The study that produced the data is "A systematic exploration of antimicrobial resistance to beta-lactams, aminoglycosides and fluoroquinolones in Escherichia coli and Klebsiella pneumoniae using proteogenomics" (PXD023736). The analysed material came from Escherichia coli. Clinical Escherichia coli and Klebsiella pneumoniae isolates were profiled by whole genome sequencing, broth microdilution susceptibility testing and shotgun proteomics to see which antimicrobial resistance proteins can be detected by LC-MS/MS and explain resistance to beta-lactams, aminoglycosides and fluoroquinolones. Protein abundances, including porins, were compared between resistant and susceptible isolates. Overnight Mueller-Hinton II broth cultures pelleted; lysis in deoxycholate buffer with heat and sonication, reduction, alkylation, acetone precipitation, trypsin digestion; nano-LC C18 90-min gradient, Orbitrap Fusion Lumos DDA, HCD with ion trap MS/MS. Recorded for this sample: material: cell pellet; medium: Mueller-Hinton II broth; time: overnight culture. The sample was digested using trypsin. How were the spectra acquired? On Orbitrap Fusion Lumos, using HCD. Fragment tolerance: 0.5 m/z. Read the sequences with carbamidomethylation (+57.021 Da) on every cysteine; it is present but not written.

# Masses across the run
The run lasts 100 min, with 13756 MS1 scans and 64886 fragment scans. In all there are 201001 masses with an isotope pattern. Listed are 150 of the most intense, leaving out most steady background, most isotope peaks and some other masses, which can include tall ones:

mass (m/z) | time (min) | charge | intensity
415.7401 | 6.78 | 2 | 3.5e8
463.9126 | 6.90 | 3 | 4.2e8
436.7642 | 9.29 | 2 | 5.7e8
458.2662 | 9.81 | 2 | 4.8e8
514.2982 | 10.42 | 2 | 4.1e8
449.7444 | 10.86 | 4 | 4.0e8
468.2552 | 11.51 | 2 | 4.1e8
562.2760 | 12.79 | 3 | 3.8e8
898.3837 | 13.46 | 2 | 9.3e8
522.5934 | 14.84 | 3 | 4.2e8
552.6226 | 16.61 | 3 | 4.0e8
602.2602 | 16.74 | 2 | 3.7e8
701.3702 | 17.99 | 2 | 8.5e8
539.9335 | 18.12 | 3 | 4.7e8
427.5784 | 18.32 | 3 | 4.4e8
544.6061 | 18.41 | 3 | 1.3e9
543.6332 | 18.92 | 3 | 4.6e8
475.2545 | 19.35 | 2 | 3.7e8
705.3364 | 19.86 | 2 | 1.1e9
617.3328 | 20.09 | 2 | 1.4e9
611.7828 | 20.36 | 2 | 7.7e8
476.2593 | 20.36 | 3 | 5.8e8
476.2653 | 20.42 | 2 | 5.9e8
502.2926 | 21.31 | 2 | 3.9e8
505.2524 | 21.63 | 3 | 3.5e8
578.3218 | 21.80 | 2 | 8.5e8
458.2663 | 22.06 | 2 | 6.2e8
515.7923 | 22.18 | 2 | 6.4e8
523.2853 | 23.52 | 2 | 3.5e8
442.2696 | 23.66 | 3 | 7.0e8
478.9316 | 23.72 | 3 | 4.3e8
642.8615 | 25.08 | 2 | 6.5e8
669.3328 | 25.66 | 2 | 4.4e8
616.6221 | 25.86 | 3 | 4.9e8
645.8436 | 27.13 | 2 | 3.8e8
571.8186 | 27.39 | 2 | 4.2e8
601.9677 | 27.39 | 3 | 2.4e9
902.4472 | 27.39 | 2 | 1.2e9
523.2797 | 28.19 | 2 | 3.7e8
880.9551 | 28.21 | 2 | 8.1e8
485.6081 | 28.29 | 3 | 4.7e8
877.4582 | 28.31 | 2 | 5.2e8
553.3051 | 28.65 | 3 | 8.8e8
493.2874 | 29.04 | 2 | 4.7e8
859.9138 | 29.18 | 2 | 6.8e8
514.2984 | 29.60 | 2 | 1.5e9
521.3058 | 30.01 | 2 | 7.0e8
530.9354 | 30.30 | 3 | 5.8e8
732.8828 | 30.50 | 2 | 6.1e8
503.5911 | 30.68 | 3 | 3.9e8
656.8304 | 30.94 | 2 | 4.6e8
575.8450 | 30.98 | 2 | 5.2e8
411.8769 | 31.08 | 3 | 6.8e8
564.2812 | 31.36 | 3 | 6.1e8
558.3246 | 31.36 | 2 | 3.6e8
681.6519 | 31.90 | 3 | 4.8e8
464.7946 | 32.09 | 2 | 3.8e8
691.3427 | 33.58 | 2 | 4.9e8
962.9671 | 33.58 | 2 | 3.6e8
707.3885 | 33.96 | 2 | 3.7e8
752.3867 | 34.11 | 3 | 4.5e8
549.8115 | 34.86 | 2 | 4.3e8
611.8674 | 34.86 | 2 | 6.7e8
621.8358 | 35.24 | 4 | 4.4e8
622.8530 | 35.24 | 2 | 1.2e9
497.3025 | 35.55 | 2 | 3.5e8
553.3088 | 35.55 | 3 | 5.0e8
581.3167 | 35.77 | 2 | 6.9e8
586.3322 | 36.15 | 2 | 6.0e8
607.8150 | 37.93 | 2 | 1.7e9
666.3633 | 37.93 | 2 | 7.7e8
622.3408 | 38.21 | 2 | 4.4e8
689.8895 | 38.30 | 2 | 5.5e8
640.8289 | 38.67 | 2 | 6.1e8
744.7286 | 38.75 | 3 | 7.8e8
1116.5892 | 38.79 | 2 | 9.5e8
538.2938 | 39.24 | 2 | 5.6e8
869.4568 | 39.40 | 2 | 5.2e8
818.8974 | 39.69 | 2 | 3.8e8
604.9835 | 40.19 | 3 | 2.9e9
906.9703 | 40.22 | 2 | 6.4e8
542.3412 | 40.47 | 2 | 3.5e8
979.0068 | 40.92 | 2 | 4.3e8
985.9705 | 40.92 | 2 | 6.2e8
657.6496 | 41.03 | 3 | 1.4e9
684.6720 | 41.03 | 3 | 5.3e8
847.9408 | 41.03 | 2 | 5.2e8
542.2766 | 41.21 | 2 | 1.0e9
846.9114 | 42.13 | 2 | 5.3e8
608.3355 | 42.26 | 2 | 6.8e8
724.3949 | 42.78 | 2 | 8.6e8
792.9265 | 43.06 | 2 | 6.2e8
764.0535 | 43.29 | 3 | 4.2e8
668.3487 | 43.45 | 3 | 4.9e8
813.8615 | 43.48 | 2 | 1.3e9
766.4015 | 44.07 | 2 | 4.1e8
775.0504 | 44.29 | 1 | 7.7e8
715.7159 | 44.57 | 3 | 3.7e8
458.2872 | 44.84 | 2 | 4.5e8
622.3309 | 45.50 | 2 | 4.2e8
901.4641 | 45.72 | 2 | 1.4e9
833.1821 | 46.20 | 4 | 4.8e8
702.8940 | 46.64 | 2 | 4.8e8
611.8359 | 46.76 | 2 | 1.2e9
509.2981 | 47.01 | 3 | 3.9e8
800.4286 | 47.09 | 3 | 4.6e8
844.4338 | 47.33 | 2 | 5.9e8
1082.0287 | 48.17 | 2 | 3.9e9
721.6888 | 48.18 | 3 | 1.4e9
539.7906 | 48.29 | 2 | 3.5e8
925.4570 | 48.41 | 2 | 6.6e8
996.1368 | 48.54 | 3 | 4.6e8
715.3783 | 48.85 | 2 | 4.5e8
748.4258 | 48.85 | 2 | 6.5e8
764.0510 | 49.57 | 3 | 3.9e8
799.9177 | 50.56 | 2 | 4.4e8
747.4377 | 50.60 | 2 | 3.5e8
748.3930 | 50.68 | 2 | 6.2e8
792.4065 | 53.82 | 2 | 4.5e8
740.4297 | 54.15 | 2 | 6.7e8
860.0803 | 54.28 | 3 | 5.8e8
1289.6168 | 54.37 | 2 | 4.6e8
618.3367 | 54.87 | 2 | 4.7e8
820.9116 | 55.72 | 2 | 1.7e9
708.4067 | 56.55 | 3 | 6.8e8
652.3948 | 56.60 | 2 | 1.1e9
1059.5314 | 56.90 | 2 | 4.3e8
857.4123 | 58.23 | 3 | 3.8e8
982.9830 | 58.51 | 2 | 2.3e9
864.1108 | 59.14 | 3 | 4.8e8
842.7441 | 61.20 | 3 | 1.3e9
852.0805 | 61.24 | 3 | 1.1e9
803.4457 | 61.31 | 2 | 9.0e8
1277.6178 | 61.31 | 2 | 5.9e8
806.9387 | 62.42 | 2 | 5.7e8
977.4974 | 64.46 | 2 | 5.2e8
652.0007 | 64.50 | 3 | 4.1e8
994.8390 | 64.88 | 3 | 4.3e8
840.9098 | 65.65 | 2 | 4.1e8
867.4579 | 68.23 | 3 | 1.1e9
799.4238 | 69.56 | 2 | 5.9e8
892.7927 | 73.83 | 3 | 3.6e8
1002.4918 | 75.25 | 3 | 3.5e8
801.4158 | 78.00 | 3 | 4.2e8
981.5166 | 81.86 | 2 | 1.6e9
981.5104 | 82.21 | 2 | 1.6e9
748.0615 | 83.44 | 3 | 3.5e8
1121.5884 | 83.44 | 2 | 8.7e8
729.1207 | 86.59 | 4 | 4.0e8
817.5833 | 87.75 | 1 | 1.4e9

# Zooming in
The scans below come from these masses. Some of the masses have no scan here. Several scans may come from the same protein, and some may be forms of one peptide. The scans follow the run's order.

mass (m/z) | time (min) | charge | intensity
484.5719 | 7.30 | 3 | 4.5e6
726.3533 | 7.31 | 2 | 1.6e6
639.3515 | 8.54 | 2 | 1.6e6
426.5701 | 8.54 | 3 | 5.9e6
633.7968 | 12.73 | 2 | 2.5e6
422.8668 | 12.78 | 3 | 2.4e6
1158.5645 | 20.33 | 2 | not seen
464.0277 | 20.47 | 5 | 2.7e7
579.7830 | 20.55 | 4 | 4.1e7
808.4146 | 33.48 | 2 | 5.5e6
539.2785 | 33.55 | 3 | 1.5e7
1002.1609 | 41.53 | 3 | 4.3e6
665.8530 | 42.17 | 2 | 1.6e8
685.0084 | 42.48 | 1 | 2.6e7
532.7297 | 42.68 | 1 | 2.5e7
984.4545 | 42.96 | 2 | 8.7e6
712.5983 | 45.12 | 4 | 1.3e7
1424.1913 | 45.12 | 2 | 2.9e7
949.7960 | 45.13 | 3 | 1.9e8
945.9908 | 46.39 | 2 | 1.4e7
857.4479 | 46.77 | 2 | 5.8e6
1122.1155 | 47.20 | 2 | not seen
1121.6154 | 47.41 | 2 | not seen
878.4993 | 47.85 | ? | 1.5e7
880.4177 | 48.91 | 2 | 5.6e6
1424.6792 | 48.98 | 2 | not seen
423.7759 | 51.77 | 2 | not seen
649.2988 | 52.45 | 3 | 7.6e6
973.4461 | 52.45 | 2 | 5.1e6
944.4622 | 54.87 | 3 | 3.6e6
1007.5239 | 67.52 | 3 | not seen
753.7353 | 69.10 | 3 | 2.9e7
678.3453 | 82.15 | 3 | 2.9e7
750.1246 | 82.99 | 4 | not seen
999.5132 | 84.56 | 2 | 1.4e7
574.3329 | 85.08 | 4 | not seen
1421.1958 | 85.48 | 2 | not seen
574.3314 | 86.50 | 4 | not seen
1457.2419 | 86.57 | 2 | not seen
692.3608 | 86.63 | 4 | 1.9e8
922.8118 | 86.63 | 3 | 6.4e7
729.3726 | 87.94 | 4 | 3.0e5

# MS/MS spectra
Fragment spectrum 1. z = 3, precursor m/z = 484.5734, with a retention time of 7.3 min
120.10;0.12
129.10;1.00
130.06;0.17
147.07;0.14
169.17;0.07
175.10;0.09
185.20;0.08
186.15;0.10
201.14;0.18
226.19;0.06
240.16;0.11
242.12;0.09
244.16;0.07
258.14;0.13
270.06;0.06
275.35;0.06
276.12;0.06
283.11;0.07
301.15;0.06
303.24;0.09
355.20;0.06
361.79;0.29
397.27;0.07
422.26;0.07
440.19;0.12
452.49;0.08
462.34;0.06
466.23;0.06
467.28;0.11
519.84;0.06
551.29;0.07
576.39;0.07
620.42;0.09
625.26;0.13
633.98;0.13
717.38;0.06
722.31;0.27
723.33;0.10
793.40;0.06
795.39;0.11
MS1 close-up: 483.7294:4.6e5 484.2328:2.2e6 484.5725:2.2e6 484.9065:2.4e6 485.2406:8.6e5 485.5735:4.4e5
Labelled peaks: y1 +K (147.07) | y2 +Q (275.35) | y3 +F (422.26) | y4 +E (551.29) | y4²⁺ (276.12) | y6 +DE (795.39) | y7²⁺ +K (462.34) | y8²⁺ +D (519.84) | y9²⁺ +L (576.39) | y10²⁺ +D (633.98) | b2 +GK (186.15) | b3 +D (301.15) | y1-H2O (129.10) | b2-NH3 (169.17) | b3-H2O (283.11) | b4-NH3 (397.27) | y2-NH3 or b7³⁺ (258.14) | Imm-F (120.10)
Possible sequences: {"GKDLDKDEEFQK": "firm"}

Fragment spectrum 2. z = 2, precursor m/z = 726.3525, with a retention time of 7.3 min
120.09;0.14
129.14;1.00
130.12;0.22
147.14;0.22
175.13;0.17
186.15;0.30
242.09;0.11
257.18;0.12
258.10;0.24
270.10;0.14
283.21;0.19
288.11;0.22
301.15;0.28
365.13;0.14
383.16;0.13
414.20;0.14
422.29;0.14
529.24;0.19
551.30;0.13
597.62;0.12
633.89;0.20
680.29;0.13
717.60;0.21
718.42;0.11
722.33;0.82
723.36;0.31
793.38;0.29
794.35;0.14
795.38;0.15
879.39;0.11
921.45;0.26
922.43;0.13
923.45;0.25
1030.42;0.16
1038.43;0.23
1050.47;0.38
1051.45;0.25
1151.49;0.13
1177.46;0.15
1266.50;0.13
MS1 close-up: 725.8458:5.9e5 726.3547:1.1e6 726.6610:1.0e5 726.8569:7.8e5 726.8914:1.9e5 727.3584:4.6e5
Same neutral mass as scan 1, at another charge and at about the same time. The peaks in common include that scan's b2, b3, y1, y3, y4, y6 and y10²⁺.
Labelled peaks: y1 +K (147.14) | y3 +FQ (422.29) | y4 +E (551.30) | y5 +E (680.29) | y6 +D (795.38) | y7 +K (923.45) | y8 +D (1038.43) | y9 +L (1151.49) | y10 +D (1266.50) | y10²⁺ (633.89) | b2 +GK (186.15) | b3 +D (301.15) | b4 +L (414.20) | b5 +D (529.24) | b9 (1030.42) | b10 +F (1177.46) | y1-H2O (129.14) | y2-H2O (257.18) | y2-NH3 (258.10) | b3-H2O (283.21) | precursor-H2O²⁺ (717.60) | Imm-F (120.09)
Possible sequences: {"GKDLDKDEEFQK": "firm"}

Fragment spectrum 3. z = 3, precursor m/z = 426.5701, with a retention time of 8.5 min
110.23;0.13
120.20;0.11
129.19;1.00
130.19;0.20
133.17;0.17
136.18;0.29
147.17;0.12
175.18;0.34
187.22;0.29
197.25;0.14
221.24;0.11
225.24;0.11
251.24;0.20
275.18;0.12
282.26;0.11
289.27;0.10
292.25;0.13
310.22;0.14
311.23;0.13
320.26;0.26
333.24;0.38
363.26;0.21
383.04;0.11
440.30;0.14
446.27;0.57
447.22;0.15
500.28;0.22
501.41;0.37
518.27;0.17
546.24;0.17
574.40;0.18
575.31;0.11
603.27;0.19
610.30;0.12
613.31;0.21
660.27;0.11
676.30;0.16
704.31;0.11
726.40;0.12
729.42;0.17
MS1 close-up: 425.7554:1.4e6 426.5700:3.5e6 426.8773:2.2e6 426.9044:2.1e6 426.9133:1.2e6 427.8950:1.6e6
Labelled peaks: y1 +R (175.18) | y3 +TG (333.24) | y4 +L (446.27) | y5 +K (574.40) | b4 (546.24) | b5 +G (603.27) | b6 +T (704.31) | a1 (129.19) | a2 (292.25) | a4 (518.27) | b2 or y9³⁺ (320.26) | Imm-Y (136.18) | y4 iso1 (447.22)
Possible sequences: {"RYPEGTKLTGR": "firm"}

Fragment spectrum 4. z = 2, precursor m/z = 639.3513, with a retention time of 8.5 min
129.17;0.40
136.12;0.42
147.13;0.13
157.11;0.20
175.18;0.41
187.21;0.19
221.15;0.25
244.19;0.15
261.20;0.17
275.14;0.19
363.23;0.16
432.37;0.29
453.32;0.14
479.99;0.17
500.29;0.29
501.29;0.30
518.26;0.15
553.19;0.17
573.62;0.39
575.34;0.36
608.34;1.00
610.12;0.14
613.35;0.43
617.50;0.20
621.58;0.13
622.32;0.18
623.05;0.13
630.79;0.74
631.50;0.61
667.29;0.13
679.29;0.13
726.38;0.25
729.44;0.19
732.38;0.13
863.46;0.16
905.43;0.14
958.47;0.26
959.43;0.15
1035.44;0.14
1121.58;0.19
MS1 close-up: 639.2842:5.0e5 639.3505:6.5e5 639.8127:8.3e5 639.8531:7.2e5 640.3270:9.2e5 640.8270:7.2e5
Labelled peaks: y1 +R (175.18) | y7 (732.38) | y9 +PE (958.47) | y9²⁺ (479.99) | y10 +Y (1121.58) | y1-H2O (157.11) | a1 (129.17) | a4 (518.26) | precursor-H2O²⁺ (630.79) | Imm-Y (136.12) | y9 iso1 (959.43)
Possible sequences: {"RYPEGTKLTGR": "good"}

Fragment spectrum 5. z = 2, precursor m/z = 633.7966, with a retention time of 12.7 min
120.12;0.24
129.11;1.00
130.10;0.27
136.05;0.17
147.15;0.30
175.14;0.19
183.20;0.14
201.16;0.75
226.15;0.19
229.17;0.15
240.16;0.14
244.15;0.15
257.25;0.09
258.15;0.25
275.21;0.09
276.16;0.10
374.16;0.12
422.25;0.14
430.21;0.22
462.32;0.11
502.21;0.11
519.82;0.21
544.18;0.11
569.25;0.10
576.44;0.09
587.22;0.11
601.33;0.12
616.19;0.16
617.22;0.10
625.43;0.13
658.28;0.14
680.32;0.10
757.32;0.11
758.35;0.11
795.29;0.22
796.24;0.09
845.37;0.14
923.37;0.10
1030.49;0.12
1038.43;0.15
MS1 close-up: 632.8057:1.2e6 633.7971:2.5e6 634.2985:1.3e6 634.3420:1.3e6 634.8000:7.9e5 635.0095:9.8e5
Relative to scan 2, the neutral mass is about 185.11 Da lighter. Shared peaks include scan 2's y1, y3, y5, y6, y7 and y8. Moved by the same mass: scan 2's b4 to 229.17 (b2 here), b9 to 845.37 (b7 here).
Labelled peaks: y1 +K (147.15) | y2 +Q (275.21) | y3 +F (422.25) | y5 +EE (680.32) | y6 +D (795.29) | y7 +K (923.37) | y7²⁺ (462.32) | y8 +D (1038.43) | y8²⁺ (519.82) | y9²⁺ +L (576.44) | b2 +DL (229.17) | b5 +DKD (587.22) | b7 +EE (845.37) | y1-H2O (129.11) | y2-H2O (257.25) | y2-NH3 (258.15) | b5-H2O (569.25) | a2 (201.16) | Imm-F (120.12) | y6 iso1 (796.24)
Possible sequences: {"DLDKDEEFQK": "firm"}

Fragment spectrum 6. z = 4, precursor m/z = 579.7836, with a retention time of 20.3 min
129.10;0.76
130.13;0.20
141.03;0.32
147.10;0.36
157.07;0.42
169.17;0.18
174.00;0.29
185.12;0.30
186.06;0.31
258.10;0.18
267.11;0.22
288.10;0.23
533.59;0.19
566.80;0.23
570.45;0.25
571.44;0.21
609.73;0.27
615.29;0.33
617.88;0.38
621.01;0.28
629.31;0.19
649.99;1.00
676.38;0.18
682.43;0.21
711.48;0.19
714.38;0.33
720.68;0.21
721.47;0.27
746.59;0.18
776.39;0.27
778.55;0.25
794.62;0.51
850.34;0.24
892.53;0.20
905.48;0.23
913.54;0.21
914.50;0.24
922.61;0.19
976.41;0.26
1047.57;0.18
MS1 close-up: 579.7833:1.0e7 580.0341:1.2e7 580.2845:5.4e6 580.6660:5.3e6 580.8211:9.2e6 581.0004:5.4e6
Labelled peaks: y1 +K (147.10) | y10²⁺ (570.45) | y11²⁺ +T (621.01) | y13²⁺ +AE (720.68) | y14²⁺ +F (794.62) | y16²⁺ +QQ (922.61) | y16³⁺ (615.29) | b2 +AN (186.06) | b16³⁺ (629.31) | y1-H2O (129.10) | y12-H2O²⁺ (676.38) | y16-H2O²⁺ (913.54) | b2-NH3 (169.17)
Possible sequences: {"ANPW(+3.99)QQFAETHNKGDRVEGK": "good"}

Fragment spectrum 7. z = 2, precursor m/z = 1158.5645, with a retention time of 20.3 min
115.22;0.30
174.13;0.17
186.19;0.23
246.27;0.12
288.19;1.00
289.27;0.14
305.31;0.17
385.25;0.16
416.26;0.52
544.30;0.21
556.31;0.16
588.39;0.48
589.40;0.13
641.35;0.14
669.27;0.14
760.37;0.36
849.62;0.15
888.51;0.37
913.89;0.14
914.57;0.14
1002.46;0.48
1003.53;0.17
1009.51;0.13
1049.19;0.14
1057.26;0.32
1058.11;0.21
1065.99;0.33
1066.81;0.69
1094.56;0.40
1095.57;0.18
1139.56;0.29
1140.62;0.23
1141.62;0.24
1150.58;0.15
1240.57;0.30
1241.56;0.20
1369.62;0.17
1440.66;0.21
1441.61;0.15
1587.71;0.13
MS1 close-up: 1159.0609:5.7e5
Labelled peaks: y5 (588.39) | y7 +GD (760.37) | y8 +K (888.51) | y9 +N (1002.46) | y10 +H (1139.56) | y11 +T (1240.57) | y12 +E (1369.62) | y13 +A (1440.66) | y14 +F (1587.71) | y18²⁺ (1065.99) | y15-H2O²⁺ (849.62) | b2 or y2-H2O (186.19) | b18²⁺ or y18-H2O²⁺ (1057.26) | y5 iso1 (589.40) | y9 iso1 (1003.53) | y10 iso1 (1140.62) | y11 iso1 (1241.56) | y13 iso1 (1441.61)
Possible sequences: {"ANPW(+3.99)QQFAETHNKGDRVEGK": "good"}

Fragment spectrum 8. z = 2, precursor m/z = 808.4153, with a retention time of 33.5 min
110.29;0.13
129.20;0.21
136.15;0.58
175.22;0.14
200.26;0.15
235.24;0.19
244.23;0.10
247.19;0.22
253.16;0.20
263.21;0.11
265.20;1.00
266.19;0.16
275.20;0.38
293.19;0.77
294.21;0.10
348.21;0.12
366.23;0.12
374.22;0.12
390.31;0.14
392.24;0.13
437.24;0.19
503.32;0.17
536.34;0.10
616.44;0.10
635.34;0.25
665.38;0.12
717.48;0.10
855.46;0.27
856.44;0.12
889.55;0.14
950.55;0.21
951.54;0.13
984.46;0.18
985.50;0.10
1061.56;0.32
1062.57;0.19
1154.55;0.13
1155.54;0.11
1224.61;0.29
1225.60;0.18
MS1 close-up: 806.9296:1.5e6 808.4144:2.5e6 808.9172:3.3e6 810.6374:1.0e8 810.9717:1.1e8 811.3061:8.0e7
Labelled peaks: y2 +KK (275.20) | y3 +D (390.31) | y4 +L (503.32) | y5 +L (616.44) | y6 +T (717.48) | y8 +TA (889.55) | y10 +GD (1061.56) | y11 +Y (1224.61) | b2 +EY (293.19) | b3 +V (392.24) | y1-H2O (129.20) | b3-H2O (374.22) | a2 (265.20) | Imm-Y (136.15) | y10 iso1 (1062.57) | y11 iso1 (1225.60)
Possible sequences: {"EYVYGDTATLLDKK": "firm"}

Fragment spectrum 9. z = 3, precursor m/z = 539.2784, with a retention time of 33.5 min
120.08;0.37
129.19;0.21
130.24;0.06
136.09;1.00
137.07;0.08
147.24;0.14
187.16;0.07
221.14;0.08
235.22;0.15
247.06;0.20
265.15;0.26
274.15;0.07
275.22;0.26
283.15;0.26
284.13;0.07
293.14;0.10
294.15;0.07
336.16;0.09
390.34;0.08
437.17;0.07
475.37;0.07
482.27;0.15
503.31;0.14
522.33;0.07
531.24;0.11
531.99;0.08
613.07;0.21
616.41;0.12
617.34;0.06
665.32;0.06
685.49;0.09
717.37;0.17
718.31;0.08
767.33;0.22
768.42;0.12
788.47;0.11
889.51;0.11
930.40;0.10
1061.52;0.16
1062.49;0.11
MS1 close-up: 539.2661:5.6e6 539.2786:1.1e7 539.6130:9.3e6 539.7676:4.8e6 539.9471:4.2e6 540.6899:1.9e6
Same neutral mass as scan 8, in a different charge state and at about the same time. Recurring here: that scan's b2, y2, y3, y4, y5, y6, y8 and y10.
Labelled peaks: y2 +KK (275.22) | y3 +D (390.34) | y4 +L (503.31) | y5 +L (616.41) | y6 +T (717.37) | y7 +A (788.47) | y8 +T (889.51) | y10 +GD (1061.52) | y10²⁺ (531.24) | y11²⁺ +Y (613.07) | b2 +EY (293.14) | y10-H2O²⁺ (522.33) | a2 (265.15) | y1 or b2²⁺ (147.24) | Imm-Y (136.09) | y5 iso1 (617.34) | y6 iso1 (718.31) | y10 iso1 (1062.49)
Possible sequences: {"EYVYGDTATLLDKK": "firm"}

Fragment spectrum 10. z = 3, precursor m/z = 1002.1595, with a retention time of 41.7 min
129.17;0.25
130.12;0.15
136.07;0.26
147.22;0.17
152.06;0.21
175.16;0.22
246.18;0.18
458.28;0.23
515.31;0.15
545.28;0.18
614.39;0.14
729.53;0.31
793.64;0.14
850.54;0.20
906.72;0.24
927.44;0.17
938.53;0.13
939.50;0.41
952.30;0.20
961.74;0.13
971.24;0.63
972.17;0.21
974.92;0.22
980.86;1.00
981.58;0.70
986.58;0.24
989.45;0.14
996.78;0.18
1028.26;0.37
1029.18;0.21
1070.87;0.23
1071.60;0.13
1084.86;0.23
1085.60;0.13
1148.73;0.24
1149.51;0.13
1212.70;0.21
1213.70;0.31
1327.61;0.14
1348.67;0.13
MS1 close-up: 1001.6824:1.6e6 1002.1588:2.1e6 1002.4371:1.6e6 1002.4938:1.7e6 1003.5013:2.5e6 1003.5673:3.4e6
Labelled peaks: y1 +K (147.22) | y2 +V (246.18) | y16²⁺ (974.92) | b9 (986.58) | b13²⁺ (729.53) | b15²⁺ +Q(+0.98)L (850.54) | b17²⁺ +LE (971.24) | b18²⁺ +N (1028.26) | b19²⁺ +L (1084.86) | b21²⁺ +QE (1213.70) | a1 or y1-H2O (129.17)
Possible sequences: {"RAVIESENSAERDQ(+0.98)LLENLQEGM(+15.99)EVK": "tentative", "RAVIESENSAERDQLLENLQEGM(+15.99)EVK as its M+1 isotope": "speculative", "RAVIESENSAERDQLLEN(+0.98)LQEGM(+15.99)EVK": "speculative", "RAVIESEN(+0.98)SAERDQLLENLQEGM(+15.99)EVK": "speculative"}

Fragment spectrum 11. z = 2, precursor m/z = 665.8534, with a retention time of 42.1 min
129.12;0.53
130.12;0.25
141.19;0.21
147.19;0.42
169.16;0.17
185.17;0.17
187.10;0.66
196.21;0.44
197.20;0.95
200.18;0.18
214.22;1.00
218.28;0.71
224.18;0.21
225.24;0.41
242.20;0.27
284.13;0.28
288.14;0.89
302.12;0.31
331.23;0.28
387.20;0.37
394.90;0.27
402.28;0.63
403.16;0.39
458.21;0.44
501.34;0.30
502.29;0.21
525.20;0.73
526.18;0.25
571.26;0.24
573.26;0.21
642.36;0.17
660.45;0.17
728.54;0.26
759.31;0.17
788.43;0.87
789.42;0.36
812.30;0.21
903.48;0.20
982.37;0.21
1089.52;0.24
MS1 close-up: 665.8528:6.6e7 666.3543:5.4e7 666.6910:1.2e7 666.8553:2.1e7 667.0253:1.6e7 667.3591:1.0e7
Labelled peaks: y1 +K (147.19) | y2 +A (218.28) | y3 +I (331.23) | y4 +A (402.28) | y5 +V (501.34) | y7 +PW(+3.99) (788.43) | y7²⁺ (394.90) | y8 +D (903.48) | y10 +GE (1089.52) | b2 +QL (242.20) | y1-H2O (129.12) | y2-H2O (200.18) | b2-H2O (224.18) | b5-H2O (525.20) | b7-H2O (812.30) | a2 (214.22) | y7 iso1 (789.42)
Possible sequences: {"QLGEDPW(+3.99)VAIAK": "good"}

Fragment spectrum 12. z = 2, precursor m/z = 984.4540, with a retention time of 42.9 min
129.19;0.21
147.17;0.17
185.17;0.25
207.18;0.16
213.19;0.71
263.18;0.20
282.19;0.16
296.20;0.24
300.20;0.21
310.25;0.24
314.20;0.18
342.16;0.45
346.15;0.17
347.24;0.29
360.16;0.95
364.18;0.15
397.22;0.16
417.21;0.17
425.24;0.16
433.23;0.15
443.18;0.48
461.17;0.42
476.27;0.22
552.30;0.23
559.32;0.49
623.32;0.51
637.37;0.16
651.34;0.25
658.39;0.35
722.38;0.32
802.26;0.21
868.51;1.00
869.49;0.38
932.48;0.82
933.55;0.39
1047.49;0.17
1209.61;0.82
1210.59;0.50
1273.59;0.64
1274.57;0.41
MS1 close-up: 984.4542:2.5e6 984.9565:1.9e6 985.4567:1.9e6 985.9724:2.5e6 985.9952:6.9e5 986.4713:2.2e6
Labelled peaks: y1 +K (147.17) | y3 +SI (347.24) | y4 +E (476.27) | y5 +M(+15.99) (623.32) | y6 +V (722.38) | y8 +PI (932.48) | y9 +D (1047.49) | y11 +PE (1273.59) | y11²⁺ (637.37) | y1-H2O (129.19) | b3-H2O (314.20) | a2 (207.18) | y8 iso1 (933.55) | y11 iso1 (1274.57)
Possible sequences: {"FSPDM(+15.99)TPEDPIVM(+15.99)ESIK": "firm"}

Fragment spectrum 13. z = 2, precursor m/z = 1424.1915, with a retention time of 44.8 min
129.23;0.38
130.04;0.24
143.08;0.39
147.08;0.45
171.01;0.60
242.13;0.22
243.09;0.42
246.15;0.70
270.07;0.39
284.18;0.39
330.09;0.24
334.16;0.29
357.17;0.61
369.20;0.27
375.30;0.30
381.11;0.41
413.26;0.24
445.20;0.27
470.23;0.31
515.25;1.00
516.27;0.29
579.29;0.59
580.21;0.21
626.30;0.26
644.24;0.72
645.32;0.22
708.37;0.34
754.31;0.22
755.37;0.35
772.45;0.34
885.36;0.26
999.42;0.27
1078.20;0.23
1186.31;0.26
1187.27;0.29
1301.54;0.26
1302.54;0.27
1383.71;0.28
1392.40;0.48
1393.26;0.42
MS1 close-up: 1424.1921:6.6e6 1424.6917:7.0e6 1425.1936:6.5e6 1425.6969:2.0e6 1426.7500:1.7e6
Labelled peaks: y1 +K (147.08) | y2 +V (246.15) | y3 +E (375.30) | y5 +GM(+15.99) (579.29) | y6 +E (708.37) | b2 +AV (171.01) | b3 +I (284.18) | b4 +E (413.26) | b12 (1301.54) | y3-H2O (357.17) | a2 (143.08) | y5 iso1 (580.21)
Possible sequences: {"AVIESENSAERDQLLENLQEGM(+15.99)EVK": "good"}

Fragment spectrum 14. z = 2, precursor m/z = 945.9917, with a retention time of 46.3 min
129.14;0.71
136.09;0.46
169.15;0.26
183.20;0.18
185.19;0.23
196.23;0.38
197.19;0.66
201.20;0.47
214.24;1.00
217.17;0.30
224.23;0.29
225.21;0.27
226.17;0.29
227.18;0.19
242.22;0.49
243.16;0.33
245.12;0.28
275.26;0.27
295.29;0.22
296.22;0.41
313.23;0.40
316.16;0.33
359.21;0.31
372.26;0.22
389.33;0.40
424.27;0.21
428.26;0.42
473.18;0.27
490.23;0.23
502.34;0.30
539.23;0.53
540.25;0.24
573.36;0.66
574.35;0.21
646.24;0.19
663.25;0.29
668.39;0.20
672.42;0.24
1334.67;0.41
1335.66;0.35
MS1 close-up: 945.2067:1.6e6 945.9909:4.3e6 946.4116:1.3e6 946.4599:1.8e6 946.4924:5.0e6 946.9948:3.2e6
Labelled peaks: y2 +KK (275.26) | y3 +N (389.33) | y4 +L (502.34) | y5 +A (573.36) | y6 +V (672.42) | y11 (1334.67) | b2 +QL (242.22) | b3 +A (313.23) | y1-H2O (129.14) | y3-NH3 (372.26) | b2-H2O (224.23) | b3-H2O (295.29) | b3-NH3 (296.22) | b4-H2O (424.27) | b5-H2O (539.23) | a2 (214.24) | y5 iso1 (574.35) | y11 iso1 (1335.66)
Possible sequences: {"QLAEDPFNNW(+3.99)VALNKK": "good"}

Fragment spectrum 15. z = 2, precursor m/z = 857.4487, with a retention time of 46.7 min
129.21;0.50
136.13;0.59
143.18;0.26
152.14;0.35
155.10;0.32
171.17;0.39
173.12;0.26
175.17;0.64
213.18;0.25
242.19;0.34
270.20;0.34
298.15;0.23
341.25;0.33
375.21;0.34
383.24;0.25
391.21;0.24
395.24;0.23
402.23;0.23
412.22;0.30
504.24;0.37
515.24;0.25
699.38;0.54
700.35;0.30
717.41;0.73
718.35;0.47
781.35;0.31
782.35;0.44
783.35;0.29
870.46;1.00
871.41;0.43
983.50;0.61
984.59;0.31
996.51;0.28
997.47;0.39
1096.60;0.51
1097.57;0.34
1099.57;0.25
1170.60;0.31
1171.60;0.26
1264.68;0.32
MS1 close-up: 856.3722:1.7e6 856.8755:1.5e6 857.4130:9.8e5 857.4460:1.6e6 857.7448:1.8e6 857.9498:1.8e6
Labelled peaks: y1 +R (175.17) | y3 +AE (375.21) | y6 +QVD (717.41) | y10 (1099.57) | y11 +A (1170.60) | b10 (996.51) | b4-H2O (412.22) | a4 (402.23) | a5 or y9²⁺ (515.24) | y11 iso1 (1171.60)
Possible sequences: {"KGDEIAAVVLQVDAER as its M+1 isotope": "tentative"}

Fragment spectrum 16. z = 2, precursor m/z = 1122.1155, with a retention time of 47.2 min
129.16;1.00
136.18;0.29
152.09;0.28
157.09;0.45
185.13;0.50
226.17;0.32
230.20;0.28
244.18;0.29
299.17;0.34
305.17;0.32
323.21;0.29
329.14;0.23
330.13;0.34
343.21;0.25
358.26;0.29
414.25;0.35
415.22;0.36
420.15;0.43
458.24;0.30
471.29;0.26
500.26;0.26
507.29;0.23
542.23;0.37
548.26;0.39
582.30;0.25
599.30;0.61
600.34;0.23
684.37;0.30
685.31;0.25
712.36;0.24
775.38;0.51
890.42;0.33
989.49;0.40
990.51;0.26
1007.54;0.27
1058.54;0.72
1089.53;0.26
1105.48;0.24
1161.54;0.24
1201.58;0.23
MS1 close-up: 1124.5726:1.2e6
Labelled peaks: y3 +GTK (305.17) | y4 +D (420.15) | y5 +K (548.26) | y7 +NL (775.38) | y8 +D (890.42) | y9 +V (989.49) | y11 +LV (1201.58) | b2 +AL (185.13) | b3 +N (299.17) | b4 +D (414.25) | b5 +K (542.23) | b6 +G (599.30) | b7 +I (712.36) | y1-H2O (129.16) | y2-H2O (230.20) | b6-NH3 (582.30) | a2 (157.09) | a7 (684.37) | b6 iso1 (600.34) | y9 iso1 (990.51)
Possible sequences: {"ALNDKGITDILVVDNLKDGTK as its M+1 isotope": "good"}

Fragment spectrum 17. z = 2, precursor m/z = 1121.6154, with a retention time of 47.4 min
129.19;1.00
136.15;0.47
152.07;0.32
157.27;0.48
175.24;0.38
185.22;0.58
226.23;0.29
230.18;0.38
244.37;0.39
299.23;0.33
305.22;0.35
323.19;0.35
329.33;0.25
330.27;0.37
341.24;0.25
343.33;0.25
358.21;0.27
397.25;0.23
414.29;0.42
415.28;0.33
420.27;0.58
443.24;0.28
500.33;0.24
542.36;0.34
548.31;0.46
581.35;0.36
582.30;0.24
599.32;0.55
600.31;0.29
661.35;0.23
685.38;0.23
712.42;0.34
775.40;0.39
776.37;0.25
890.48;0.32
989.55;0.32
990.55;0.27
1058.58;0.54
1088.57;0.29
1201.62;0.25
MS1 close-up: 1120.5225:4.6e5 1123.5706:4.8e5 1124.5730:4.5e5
Labelled peaks: y3 +GTK (305.22) | y4 +D (420.27) | y5 +K (548.31) | y6 +L (661.35) | y7 +N (775.40) | y8 +D (890.48) | y9 +V (989.55) | y10 +V (1088.57) | y11 +L (1201.62) | b2 +AL (185.22) | b3 +N (299.23) | b4 +D (414.29) | b5 +K (542.36) | b6 +G (599.32) | b7 +I (712.42) | y1-H2O (129.19) | y2-H2O (230.18) | b4-NH3 (397.25) | b6-H2O (581.35) | a2 (157.27) | y7 iso1 (776.37)
Possible sequences: {"ALNDKGITDILVVDNLKDGTK": "firm"}

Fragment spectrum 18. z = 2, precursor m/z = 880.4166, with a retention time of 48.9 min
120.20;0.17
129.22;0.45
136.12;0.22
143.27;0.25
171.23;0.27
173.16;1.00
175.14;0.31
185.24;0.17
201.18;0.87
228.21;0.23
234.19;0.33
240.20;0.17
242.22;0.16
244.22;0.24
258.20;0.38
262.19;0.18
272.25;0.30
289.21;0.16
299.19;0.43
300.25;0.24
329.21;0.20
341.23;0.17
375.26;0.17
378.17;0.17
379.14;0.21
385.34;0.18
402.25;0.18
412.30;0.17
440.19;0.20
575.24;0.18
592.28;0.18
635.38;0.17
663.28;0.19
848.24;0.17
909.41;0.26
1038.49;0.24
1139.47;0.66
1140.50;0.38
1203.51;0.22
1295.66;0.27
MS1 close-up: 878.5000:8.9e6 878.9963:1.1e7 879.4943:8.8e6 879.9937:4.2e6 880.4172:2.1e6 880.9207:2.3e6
Labelled peaks: y1 +R (175.14) | y2 +N (289.21) | y3 +L (402.25) | y4 +W(+3.99) (592.28) | y5 +A (663.28) | y9 (1203.51) | b2 +TV (201.18) | b3 +A (272.25) | y3-NH3 (385.34) | y4-NH3 (575.24) | b5-H2O (440.19) | a2 (173.16) | a3 (244.22) | Imm-Y (136.12)
Possible sequences: {"TVAEGVTEYM(+15.99)AW(+3.99)LNR": "good"}

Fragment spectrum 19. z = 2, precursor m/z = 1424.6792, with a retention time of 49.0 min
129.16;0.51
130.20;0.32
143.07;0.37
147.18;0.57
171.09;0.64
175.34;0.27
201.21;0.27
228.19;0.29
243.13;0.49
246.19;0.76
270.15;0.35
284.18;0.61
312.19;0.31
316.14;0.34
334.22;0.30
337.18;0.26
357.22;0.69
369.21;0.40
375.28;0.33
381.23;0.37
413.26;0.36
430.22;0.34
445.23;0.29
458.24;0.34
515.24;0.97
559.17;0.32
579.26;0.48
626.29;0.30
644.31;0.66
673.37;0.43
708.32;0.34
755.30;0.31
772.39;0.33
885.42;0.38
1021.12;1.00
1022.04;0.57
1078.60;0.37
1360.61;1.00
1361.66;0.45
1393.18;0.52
Labelled peaks: y1 +K (147.18) | y2 +V (246.19) | y3 +E (375.28) | y5 +GM(+15.99) (579.26) | y6 +E (708.32) | b2 +AV (171.09) | b3 +I (284.18) | b4 +E (413.26) | b14²⁺ (772.39) | y1-H2O (129.16) | y2-H2O (228.19) | b9-NH3 (885.42) | a2 (143.07)
Possible sequences: {"AVIESEN(+0.98)SAERDQLLENLQEGM(+15.99)EVK": "speculative", "AVIESENSAERDQ(+0.98)LLENLQEGM(+15.99)EVK": "speculative"}
These differ only in where the modification sits.

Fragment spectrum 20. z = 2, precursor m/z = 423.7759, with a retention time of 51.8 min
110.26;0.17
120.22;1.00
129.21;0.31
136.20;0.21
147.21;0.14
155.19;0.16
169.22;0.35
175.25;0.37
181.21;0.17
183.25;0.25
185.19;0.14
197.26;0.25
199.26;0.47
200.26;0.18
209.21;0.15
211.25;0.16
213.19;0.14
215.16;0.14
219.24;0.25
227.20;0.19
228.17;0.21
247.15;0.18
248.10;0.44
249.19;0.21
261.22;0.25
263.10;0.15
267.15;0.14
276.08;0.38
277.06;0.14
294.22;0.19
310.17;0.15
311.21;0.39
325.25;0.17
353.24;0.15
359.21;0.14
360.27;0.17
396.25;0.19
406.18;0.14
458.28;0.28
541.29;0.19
Labelled peaks: nothing assigned
Possible sequences: not identified

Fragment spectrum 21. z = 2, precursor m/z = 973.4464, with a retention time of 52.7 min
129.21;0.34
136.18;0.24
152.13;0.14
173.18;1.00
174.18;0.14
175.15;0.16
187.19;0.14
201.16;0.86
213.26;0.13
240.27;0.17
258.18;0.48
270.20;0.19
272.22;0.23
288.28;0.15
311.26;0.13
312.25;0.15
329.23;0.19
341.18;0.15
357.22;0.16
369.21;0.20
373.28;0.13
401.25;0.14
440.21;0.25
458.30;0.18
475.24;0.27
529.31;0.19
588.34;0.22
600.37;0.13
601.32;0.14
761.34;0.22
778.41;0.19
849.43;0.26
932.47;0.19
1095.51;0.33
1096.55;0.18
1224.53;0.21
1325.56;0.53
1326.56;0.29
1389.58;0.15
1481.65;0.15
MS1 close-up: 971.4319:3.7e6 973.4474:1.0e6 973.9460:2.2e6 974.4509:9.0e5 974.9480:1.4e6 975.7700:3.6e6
Against scan 18, the neutral mass is about 186.06 Da heavier. Shared peaks include scan 18's b2 and b3. Shifted by that mass: that scan's y2 to 475.24 (y4 here), y3 to 588.34 (y5 here), y4 to 778.41 (y6 here), y5 to 849.43 (y7 here), y9 to 1389.58 (y11 here).
Labelled peaks: y4 (475.24) | y5 +L (588.34) | y6 +W(+3.99) (778.41) | y7 +A (849.43) | y11 (1389.58) | b2 +TV (201.16) | b3 +A (272.22) | b4 +E (401.25) | b5 +G (458.30) | y2-H2O (187.19) | y6-NH3 (761.34) | b5-H2O (440.21) | b9-H2O (932.47) | a2 (173.18) | a4 (373.28) | a6 (529.31) | Imm-Y (136.18)
Possible sequences: {"TVAEGVTEYM(+15.99)AW(+3.99)LNRDA": "good"}

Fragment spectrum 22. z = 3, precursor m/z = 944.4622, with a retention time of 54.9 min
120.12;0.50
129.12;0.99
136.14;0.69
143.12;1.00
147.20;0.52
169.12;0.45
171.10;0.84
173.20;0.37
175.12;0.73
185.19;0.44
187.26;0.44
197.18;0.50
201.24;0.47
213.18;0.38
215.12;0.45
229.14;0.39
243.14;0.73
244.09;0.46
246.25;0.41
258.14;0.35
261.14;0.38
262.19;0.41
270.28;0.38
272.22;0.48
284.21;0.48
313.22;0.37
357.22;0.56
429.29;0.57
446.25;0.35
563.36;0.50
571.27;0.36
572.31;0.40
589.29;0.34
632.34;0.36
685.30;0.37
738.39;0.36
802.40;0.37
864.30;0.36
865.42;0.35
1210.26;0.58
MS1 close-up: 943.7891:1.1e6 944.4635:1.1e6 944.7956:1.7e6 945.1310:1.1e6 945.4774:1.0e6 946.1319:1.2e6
Relative to scan 13, this peptide measures about 16.00 Da lighter. Shared peaks include scan 13's b2, b3, y1 and y2. Moved by the same mass: that scan's y5 to 563.36.
Labelled peaks: y1 +K (147.20) | y2 +V (246.25) | y5 +GME (563.36) | y21²⁺ (1210.26) | b2 +AV (171.10) | b3 +I (284.21) | y1-H2O (129.12) | a2 (143.12)
Possible sequences: {"AVIESENSAERDQLLENLQEGMEVK": "good"}

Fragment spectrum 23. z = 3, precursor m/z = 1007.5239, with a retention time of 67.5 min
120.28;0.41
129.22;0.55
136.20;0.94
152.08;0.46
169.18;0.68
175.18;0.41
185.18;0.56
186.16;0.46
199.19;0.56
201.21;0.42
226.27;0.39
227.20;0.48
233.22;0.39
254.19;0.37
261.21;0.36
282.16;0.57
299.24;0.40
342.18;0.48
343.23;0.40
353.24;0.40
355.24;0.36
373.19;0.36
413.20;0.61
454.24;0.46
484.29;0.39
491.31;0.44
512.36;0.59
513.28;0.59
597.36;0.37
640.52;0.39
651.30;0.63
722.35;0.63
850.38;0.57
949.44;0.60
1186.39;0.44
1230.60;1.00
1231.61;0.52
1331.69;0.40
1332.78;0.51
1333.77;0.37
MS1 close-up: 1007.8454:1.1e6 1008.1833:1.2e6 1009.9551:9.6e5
Labelled peaks: nothing assigned
Possible sequences: not identified

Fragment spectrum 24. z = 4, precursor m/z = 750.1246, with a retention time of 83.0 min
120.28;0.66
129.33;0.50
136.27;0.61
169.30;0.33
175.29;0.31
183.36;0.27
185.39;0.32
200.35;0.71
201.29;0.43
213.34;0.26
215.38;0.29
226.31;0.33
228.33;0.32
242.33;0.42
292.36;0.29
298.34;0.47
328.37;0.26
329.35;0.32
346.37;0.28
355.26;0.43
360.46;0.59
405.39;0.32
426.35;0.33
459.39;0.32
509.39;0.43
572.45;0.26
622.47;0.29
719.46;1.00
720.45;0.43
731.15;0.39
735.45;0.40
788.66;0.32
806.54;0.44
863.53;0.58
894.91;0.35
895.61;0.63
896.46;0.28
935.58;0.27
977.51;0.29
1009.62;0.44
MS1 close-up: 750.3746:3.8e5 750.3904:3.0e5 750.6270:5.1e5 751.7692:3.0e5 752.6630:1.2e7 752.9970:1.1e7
Labelled peaks: y1 +R (175.29) | y13²⁺ (788.66) | y16²⁺ +GGV (894.91) | b2 +NL (228.33) | b3 +T (329.35) | b7 (735.45) | Imm-F (120.28) | Imm-Y (136.27)
Possible sequences: {"NLTDYGAFVDLGGVDGLLHITDM(+15.99)AW(+3.99)KR": "speculative"}

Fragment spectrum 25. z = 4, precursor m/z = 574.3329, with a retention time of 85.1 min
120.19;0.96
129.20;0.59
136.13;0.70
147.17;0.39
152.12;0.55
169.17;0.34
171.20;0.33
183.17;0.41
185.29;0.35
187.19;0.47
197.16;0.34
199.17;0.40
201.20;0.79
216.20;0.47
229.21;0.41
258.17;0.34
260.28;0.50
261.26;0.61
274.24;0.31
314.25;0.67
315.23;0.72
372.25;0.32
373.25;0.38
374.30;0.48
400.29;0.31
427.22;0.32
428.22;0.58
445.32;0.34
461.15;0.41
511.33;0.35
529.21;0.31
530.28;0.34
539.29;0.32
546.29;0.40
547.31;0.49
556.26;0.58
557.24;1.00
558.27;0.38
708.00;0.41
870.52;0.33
Labelled peaks: y4 (547.31) | y7 +PLI (870.52) | y11²⁺ (708.00) | b2 +ID (229.21) | a2 (201.20) | Imm-F (120.19)
Possible sequences: {"IDAATPVVLHFLM(+15.99)PLIKPFR": "good"}

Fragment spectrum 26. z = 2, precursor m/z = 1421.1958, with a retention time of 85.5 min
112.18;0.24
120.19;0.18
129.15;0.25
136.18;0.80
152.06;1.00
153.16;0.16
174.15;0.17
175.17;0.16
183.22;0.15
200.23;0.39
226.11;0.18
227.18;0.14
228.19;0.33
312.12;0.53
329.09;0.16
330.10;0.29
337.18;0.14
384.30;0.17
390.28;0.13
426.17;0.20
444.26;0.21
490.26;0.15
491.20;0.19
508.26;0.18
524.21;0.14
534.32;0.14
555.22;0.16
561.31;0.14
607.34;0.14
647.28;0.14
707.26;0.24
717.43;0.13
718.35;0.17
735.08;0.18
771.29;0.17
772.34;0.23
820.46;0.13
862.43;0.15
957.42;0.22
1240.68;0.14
Labelled peaks: y2 +W(+3.99)K (337.18) | y4 +M(+15.99)A (555.22) | y6 +TD (771.29) | b2 +NL (228.19) | b3 +T (329.09) | b4 +D (444.26) | b5 +Y (607.34) | b7 +GA (735.08) | y1-H2O (129.15) | y3-H2O (390.28) | b3-NH3 (312.12) | b4-H2O (426.17) | b6-NH3 (647.28) | b7-H2O (717.43) | b7-NH3 (718.35) | a2 (200.23) | a7 (707.26) | Imm-F (120.19) | Imm-Y (136.18)
Possible sequences: {"NLTDYGAFVDLGGVDGLLHITDM(+15.99)AW(+3.99)K": "tentative"}

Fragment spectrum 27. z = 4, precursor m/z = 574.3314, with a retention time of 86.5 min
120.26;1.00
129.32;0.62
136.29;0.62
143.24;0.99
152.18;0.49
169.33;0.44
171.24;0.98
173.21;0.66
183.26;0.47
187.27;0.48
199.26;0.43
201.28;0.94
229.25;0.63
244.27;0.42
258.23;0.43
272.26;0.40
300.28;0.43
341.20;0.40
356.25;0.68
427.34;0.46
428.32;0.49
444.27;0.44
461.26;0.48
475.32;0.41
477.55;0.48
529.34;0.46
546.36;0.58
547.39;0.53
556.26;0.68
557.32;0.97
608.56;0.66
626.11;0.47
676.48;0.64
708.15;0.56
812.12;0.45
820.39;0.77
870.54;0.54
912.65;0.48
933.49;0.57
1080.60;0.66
Same precursor as scan 25. Recurring here: scan 25's b2, y7 and y11²⁺.
Labelled peaks: y7 (870.54) | y11²⁺ (708.15) | y15³⁺ (608.56) | b2 +ID (229.25) | b3 +A (300.28) | y4-H2O (529.34) | a2 (201.28) | a3 (272.26) | Imm-F (120.26)
Possible sequences: {"IDAATPVVLHFLM(+15.99)PLIKPFR": "good"}

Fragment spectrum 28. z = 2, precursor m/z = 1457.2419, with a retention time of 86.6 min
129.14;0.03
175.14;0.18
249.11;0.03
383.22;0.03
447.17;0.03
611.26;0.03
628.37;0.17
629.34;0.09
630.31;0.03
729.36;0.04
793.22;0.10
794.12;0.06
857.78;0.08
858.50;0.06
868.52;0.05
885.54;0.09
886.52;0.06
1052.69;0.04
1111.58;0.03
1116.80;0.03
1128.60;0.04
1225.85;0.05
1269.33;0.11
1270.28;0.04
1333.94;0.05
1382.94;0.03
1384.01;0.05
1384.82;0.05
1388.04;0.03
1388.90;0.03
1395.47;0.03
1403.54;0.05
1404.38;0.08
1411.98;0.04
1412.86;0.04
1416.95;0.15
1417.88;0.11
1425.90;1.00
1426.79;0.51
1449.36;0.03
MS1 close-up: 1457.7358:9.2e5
Labelled peaks: y1 +R (175.14) | y6 (628.37) | y8 +TR (885.54) | y15²⁺ (857.78) | y24²⁺ (1384.01) | b2 +M(+15.99)T (249.11) | y8-NH3 (868.52) | b4-H2O (447.17) | y14²⁺ or b7-H2O (793.22) | y6 iso1 (629.34) | y8 iso1 (886.52)
Possible sequences: {"M(+15.99)TESFAQLFEESLKEIETRPGSIVR": "good"}

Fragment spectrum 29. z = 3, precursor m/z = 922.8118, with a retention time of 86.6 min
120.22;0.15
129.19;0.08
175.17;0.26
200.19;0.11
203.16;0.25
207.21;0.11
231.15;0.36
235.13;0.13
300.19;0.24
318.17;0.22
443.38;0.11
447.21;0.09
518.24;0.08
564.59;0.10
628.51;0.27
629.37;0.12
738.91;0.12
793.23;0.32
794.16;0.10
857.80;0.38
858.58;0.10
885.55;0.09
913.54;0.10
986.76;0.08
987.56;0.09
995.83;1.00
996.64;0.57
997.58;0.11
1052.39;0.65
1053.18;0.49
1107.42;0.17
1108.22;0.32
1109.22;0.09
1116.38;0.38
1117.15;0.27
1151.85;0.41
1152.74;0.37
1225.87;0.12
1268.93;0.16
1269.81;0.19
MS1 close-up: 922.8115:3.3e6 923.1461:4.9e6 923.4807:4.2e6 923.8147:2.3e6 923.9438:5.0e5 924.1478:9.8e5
Against scan 28, the neutral mass is about 147.06 Da lighter. The peaks in common include that scan's y1, y6, y8 and y15²⁺.
Labelled peaks: y1 +R (175.17) | y6 (628.51) | y8 +TR (885.55) | y8²⁺ (443.38) | y10²⁺ +IE (564.59) | y14²⁺ (793.23) | y15²⁺ +E (857.80) | y17²⁺ +FE (995.83) | y18²⁺ +L (1052.39) | y19²⁺ +Q (1116.38) | y20²⁺ +A (1151.85) | y22²⁺ +SF (1268.93) | b2 +TE (231.15) | b3 +S (318.17) | b11 (1269.81) | y17-H2O²⁺ (986.76) | y19-H2O²⁺ (1107.42) | b3-H2O (300.19) | b4-H2O (447.21) | b5-H2O (518.24) | a2 (203.16) | Imm-F (120.22) | y6 iso1 (629.37)
Possible sequences: {"TESFAQLFEESLKEIETRPGSIVR": "firm"}

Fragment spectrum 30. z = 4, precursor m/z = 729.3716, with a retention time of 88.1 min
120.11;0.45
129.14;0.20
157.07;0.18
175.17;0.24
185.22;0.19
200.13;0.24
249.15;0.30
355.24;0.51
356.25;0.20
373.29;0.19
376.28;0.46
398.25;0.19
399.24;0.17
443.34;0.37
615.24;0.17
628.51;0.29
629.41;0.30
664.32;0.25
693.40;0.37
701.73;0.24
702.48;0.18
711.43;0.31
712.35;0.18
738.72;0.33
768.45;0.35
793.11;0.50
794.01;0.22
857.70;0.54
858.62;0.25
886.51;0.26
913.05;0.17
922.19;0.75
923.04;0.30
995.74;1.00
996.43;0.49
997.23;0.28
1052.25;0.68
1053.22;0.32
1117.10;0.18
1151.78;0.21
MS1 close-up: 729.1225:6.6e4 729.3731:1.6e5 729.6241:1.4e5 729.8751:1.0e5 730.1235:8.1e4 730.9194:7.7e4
Labelled peaks: y1 +R (175.17) | y6 (628.51) | y8²⁺ +TR (443.34) | y12²⁺ (693.40) | y14²⁺ +SL (793.11) | y15²⁺ +E (857.70) | y16²⁺ +E (922.19) | y16³⁺ (615.24) | y17²⁺ +F (995.74) | y17³⁺ (664.32) | y18²⁺ +L (1052.25) | y20²⁺ +AQ (1151.78) | y20³⁺ (768.45) | b2 +M(+15.99)T (249.15) | y1-H2O (157.07) | y16-H2O²⁺ (913.05) | Imm-F (120.11)
Possible sequences: {"M(+15.99)TESFAQLFEESLKEIETRPGSIVR as its M+1 isotope": "good"}

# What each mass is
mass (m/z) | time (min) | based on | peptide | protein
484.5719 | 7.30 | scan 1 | GKDLDKDEEFQK | dcuB
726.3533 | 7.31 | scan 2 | GKDLDKDEEFQK | dcuB
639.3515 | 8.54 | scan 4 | RYPEGTKLTGR | rpsA
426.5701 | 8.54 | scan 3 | RYPEGTKLTGR | rpsA
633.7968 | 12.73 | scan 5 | DLDKDEEFQK | dcuB
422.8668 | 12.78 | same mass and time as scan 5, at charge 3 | DLDKDEEFQK | dcuB
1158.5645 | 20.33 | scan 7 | ANPW(+3.99)QQFAETHNKGDRVEGK | rpsA
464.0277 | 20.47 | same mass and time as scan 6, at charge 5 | ANPW(+3.99)QQFAETHNKGDRVEGK | rpsA
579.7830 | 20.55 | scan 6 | ANPW(+3.99)QQFAETHNKGDRVEGK | rpsA
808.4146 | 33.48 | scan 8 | EYVYGDTATLLDKK | dcuB
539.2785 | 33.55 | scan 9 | EYVYGDTATLLDKK | dcuB
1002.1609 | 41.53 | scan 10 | RAVIESENSAERDQ(+0.98)LLENLQEGM(+15.99)EVK (modification uncertain) | rpsA
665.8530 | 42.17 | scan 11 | QLGEDPW(+3.99)VAIAK | rpsA
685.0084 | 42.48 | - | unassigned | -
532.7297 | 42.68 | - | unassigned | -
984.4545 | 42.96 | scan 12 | FSPDM(+15.99)TPEDPIVM(+15.99)ESIK | btuE
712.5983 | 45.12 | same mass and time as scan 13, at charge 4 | AVIESENSAERDQLLENLQEGM(+15.99)EVK | rpsA
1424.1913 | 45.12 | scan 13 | AVIESENSAERDQLLENLQEGM(+15.99)EVK | rpsA
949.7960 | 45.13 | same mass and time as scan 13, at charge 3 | AVIESENSAERDQLLENLQEGM(+15.99)EVK | rpsA
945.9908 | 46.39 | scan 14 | QLAEDPFNNW(+3.99)VALNKK | rpsA
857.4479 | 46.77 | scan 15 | KGDEIAAVVLQVDAER as its M+1 isotope (only a guess) | rpsA, if the peptide is right
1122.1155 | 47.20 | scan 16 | ALNDKGITDILVVDNLKDGTK as its M+1 isotope | hldD
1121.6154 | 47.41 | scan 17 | ALNDKGITDILVVDNLKDGTK | hldD
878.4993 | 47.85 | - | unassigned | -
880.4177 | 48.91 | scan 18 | TVAEGVTEYM(+15.99)AW(+3.99)LNR | hldD
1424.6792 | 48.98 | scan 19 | AVIESEN(+0.98)SAERDQLLENLQEGM(+15.99)EVK (only a guess) | rpsA, if the peptide is right
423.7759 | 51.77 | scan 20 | unassigned | -
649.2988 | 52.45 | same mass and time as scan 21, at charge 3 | TVAEGVTEYM(+15.99)AW(+3.99)LNRDA | hldD
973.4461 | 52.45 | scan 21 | TVAEGVTEYM(+15.99)AW(+3.99)LNRDA | hldD
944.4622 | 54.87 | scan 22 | AVIESENSAERDQLLENLQEGMEVK | rpsA
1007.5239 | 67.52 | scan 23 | unassigned | -
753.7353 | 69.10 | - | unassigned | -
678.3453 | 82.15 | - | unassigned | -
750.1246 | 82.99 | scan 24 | NLTDYGAFVDLGGVDGLLHITDM(+15.99)AW(+3.99)KR (only a guess) | rpsA, if the peptide is right
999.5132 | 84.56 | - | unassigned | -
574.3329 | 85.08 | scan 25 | IDAATPVVLHFLM(+15.99)PLIKPFR | yafC
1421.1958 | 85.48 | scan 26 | NLTDYGAFVDLGGVDGLLHITDM(+15.99)AW(+3.99)K (only a guess) | rpsA, if the peptide is right
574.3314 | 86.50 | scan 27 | IDAATPVVLHFLM(+15.99)PLIKPFR | yafC
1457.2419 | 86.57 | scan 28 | M(+15.99)TESFAQLFEESLKEIETRPGSIVR | rpsA
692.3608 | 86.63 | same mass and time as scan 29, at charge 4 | TESFAQLFEESLKEIETRPGSIVR | rpsA
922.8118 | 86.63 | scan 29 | TESFAQLFEESLKEIETRPGSIVR | rpsA
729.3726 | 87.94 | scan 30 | M(+15.99)TESFAQLFEESLKEIETRPGSIVR as its M+1 isotope | rpsA

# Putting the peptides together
- Scans 1, 2, 5, 8 and 9: 3 peptides of Anaerobic C4-dicarboxylate transporter DcuB (dcuB, P0ABP1). These scans cover residues 197-208 and 217-230 of its 446 residues.
- Scans 3, 4, 6, 7, 10, 11, 13, 14, 22, 28, 29 and 30: 8 peptides of Small ribosomal subunit protein bS1 (rpsA, P0AG69). These scans cover residues 1-25, 171-196, 261-283, 351-370 and 435-450 of its 557 residues. Scans 15, 19, 24 and 26 may belong here too.
- Scans 16, 17, 18 and 21: 3 peptides of ADP-L-glycero-D-manno-heptose-6-epimerase (hldD, P67911). These scans cover residues 18-38 and 294-310 of its 310 residues.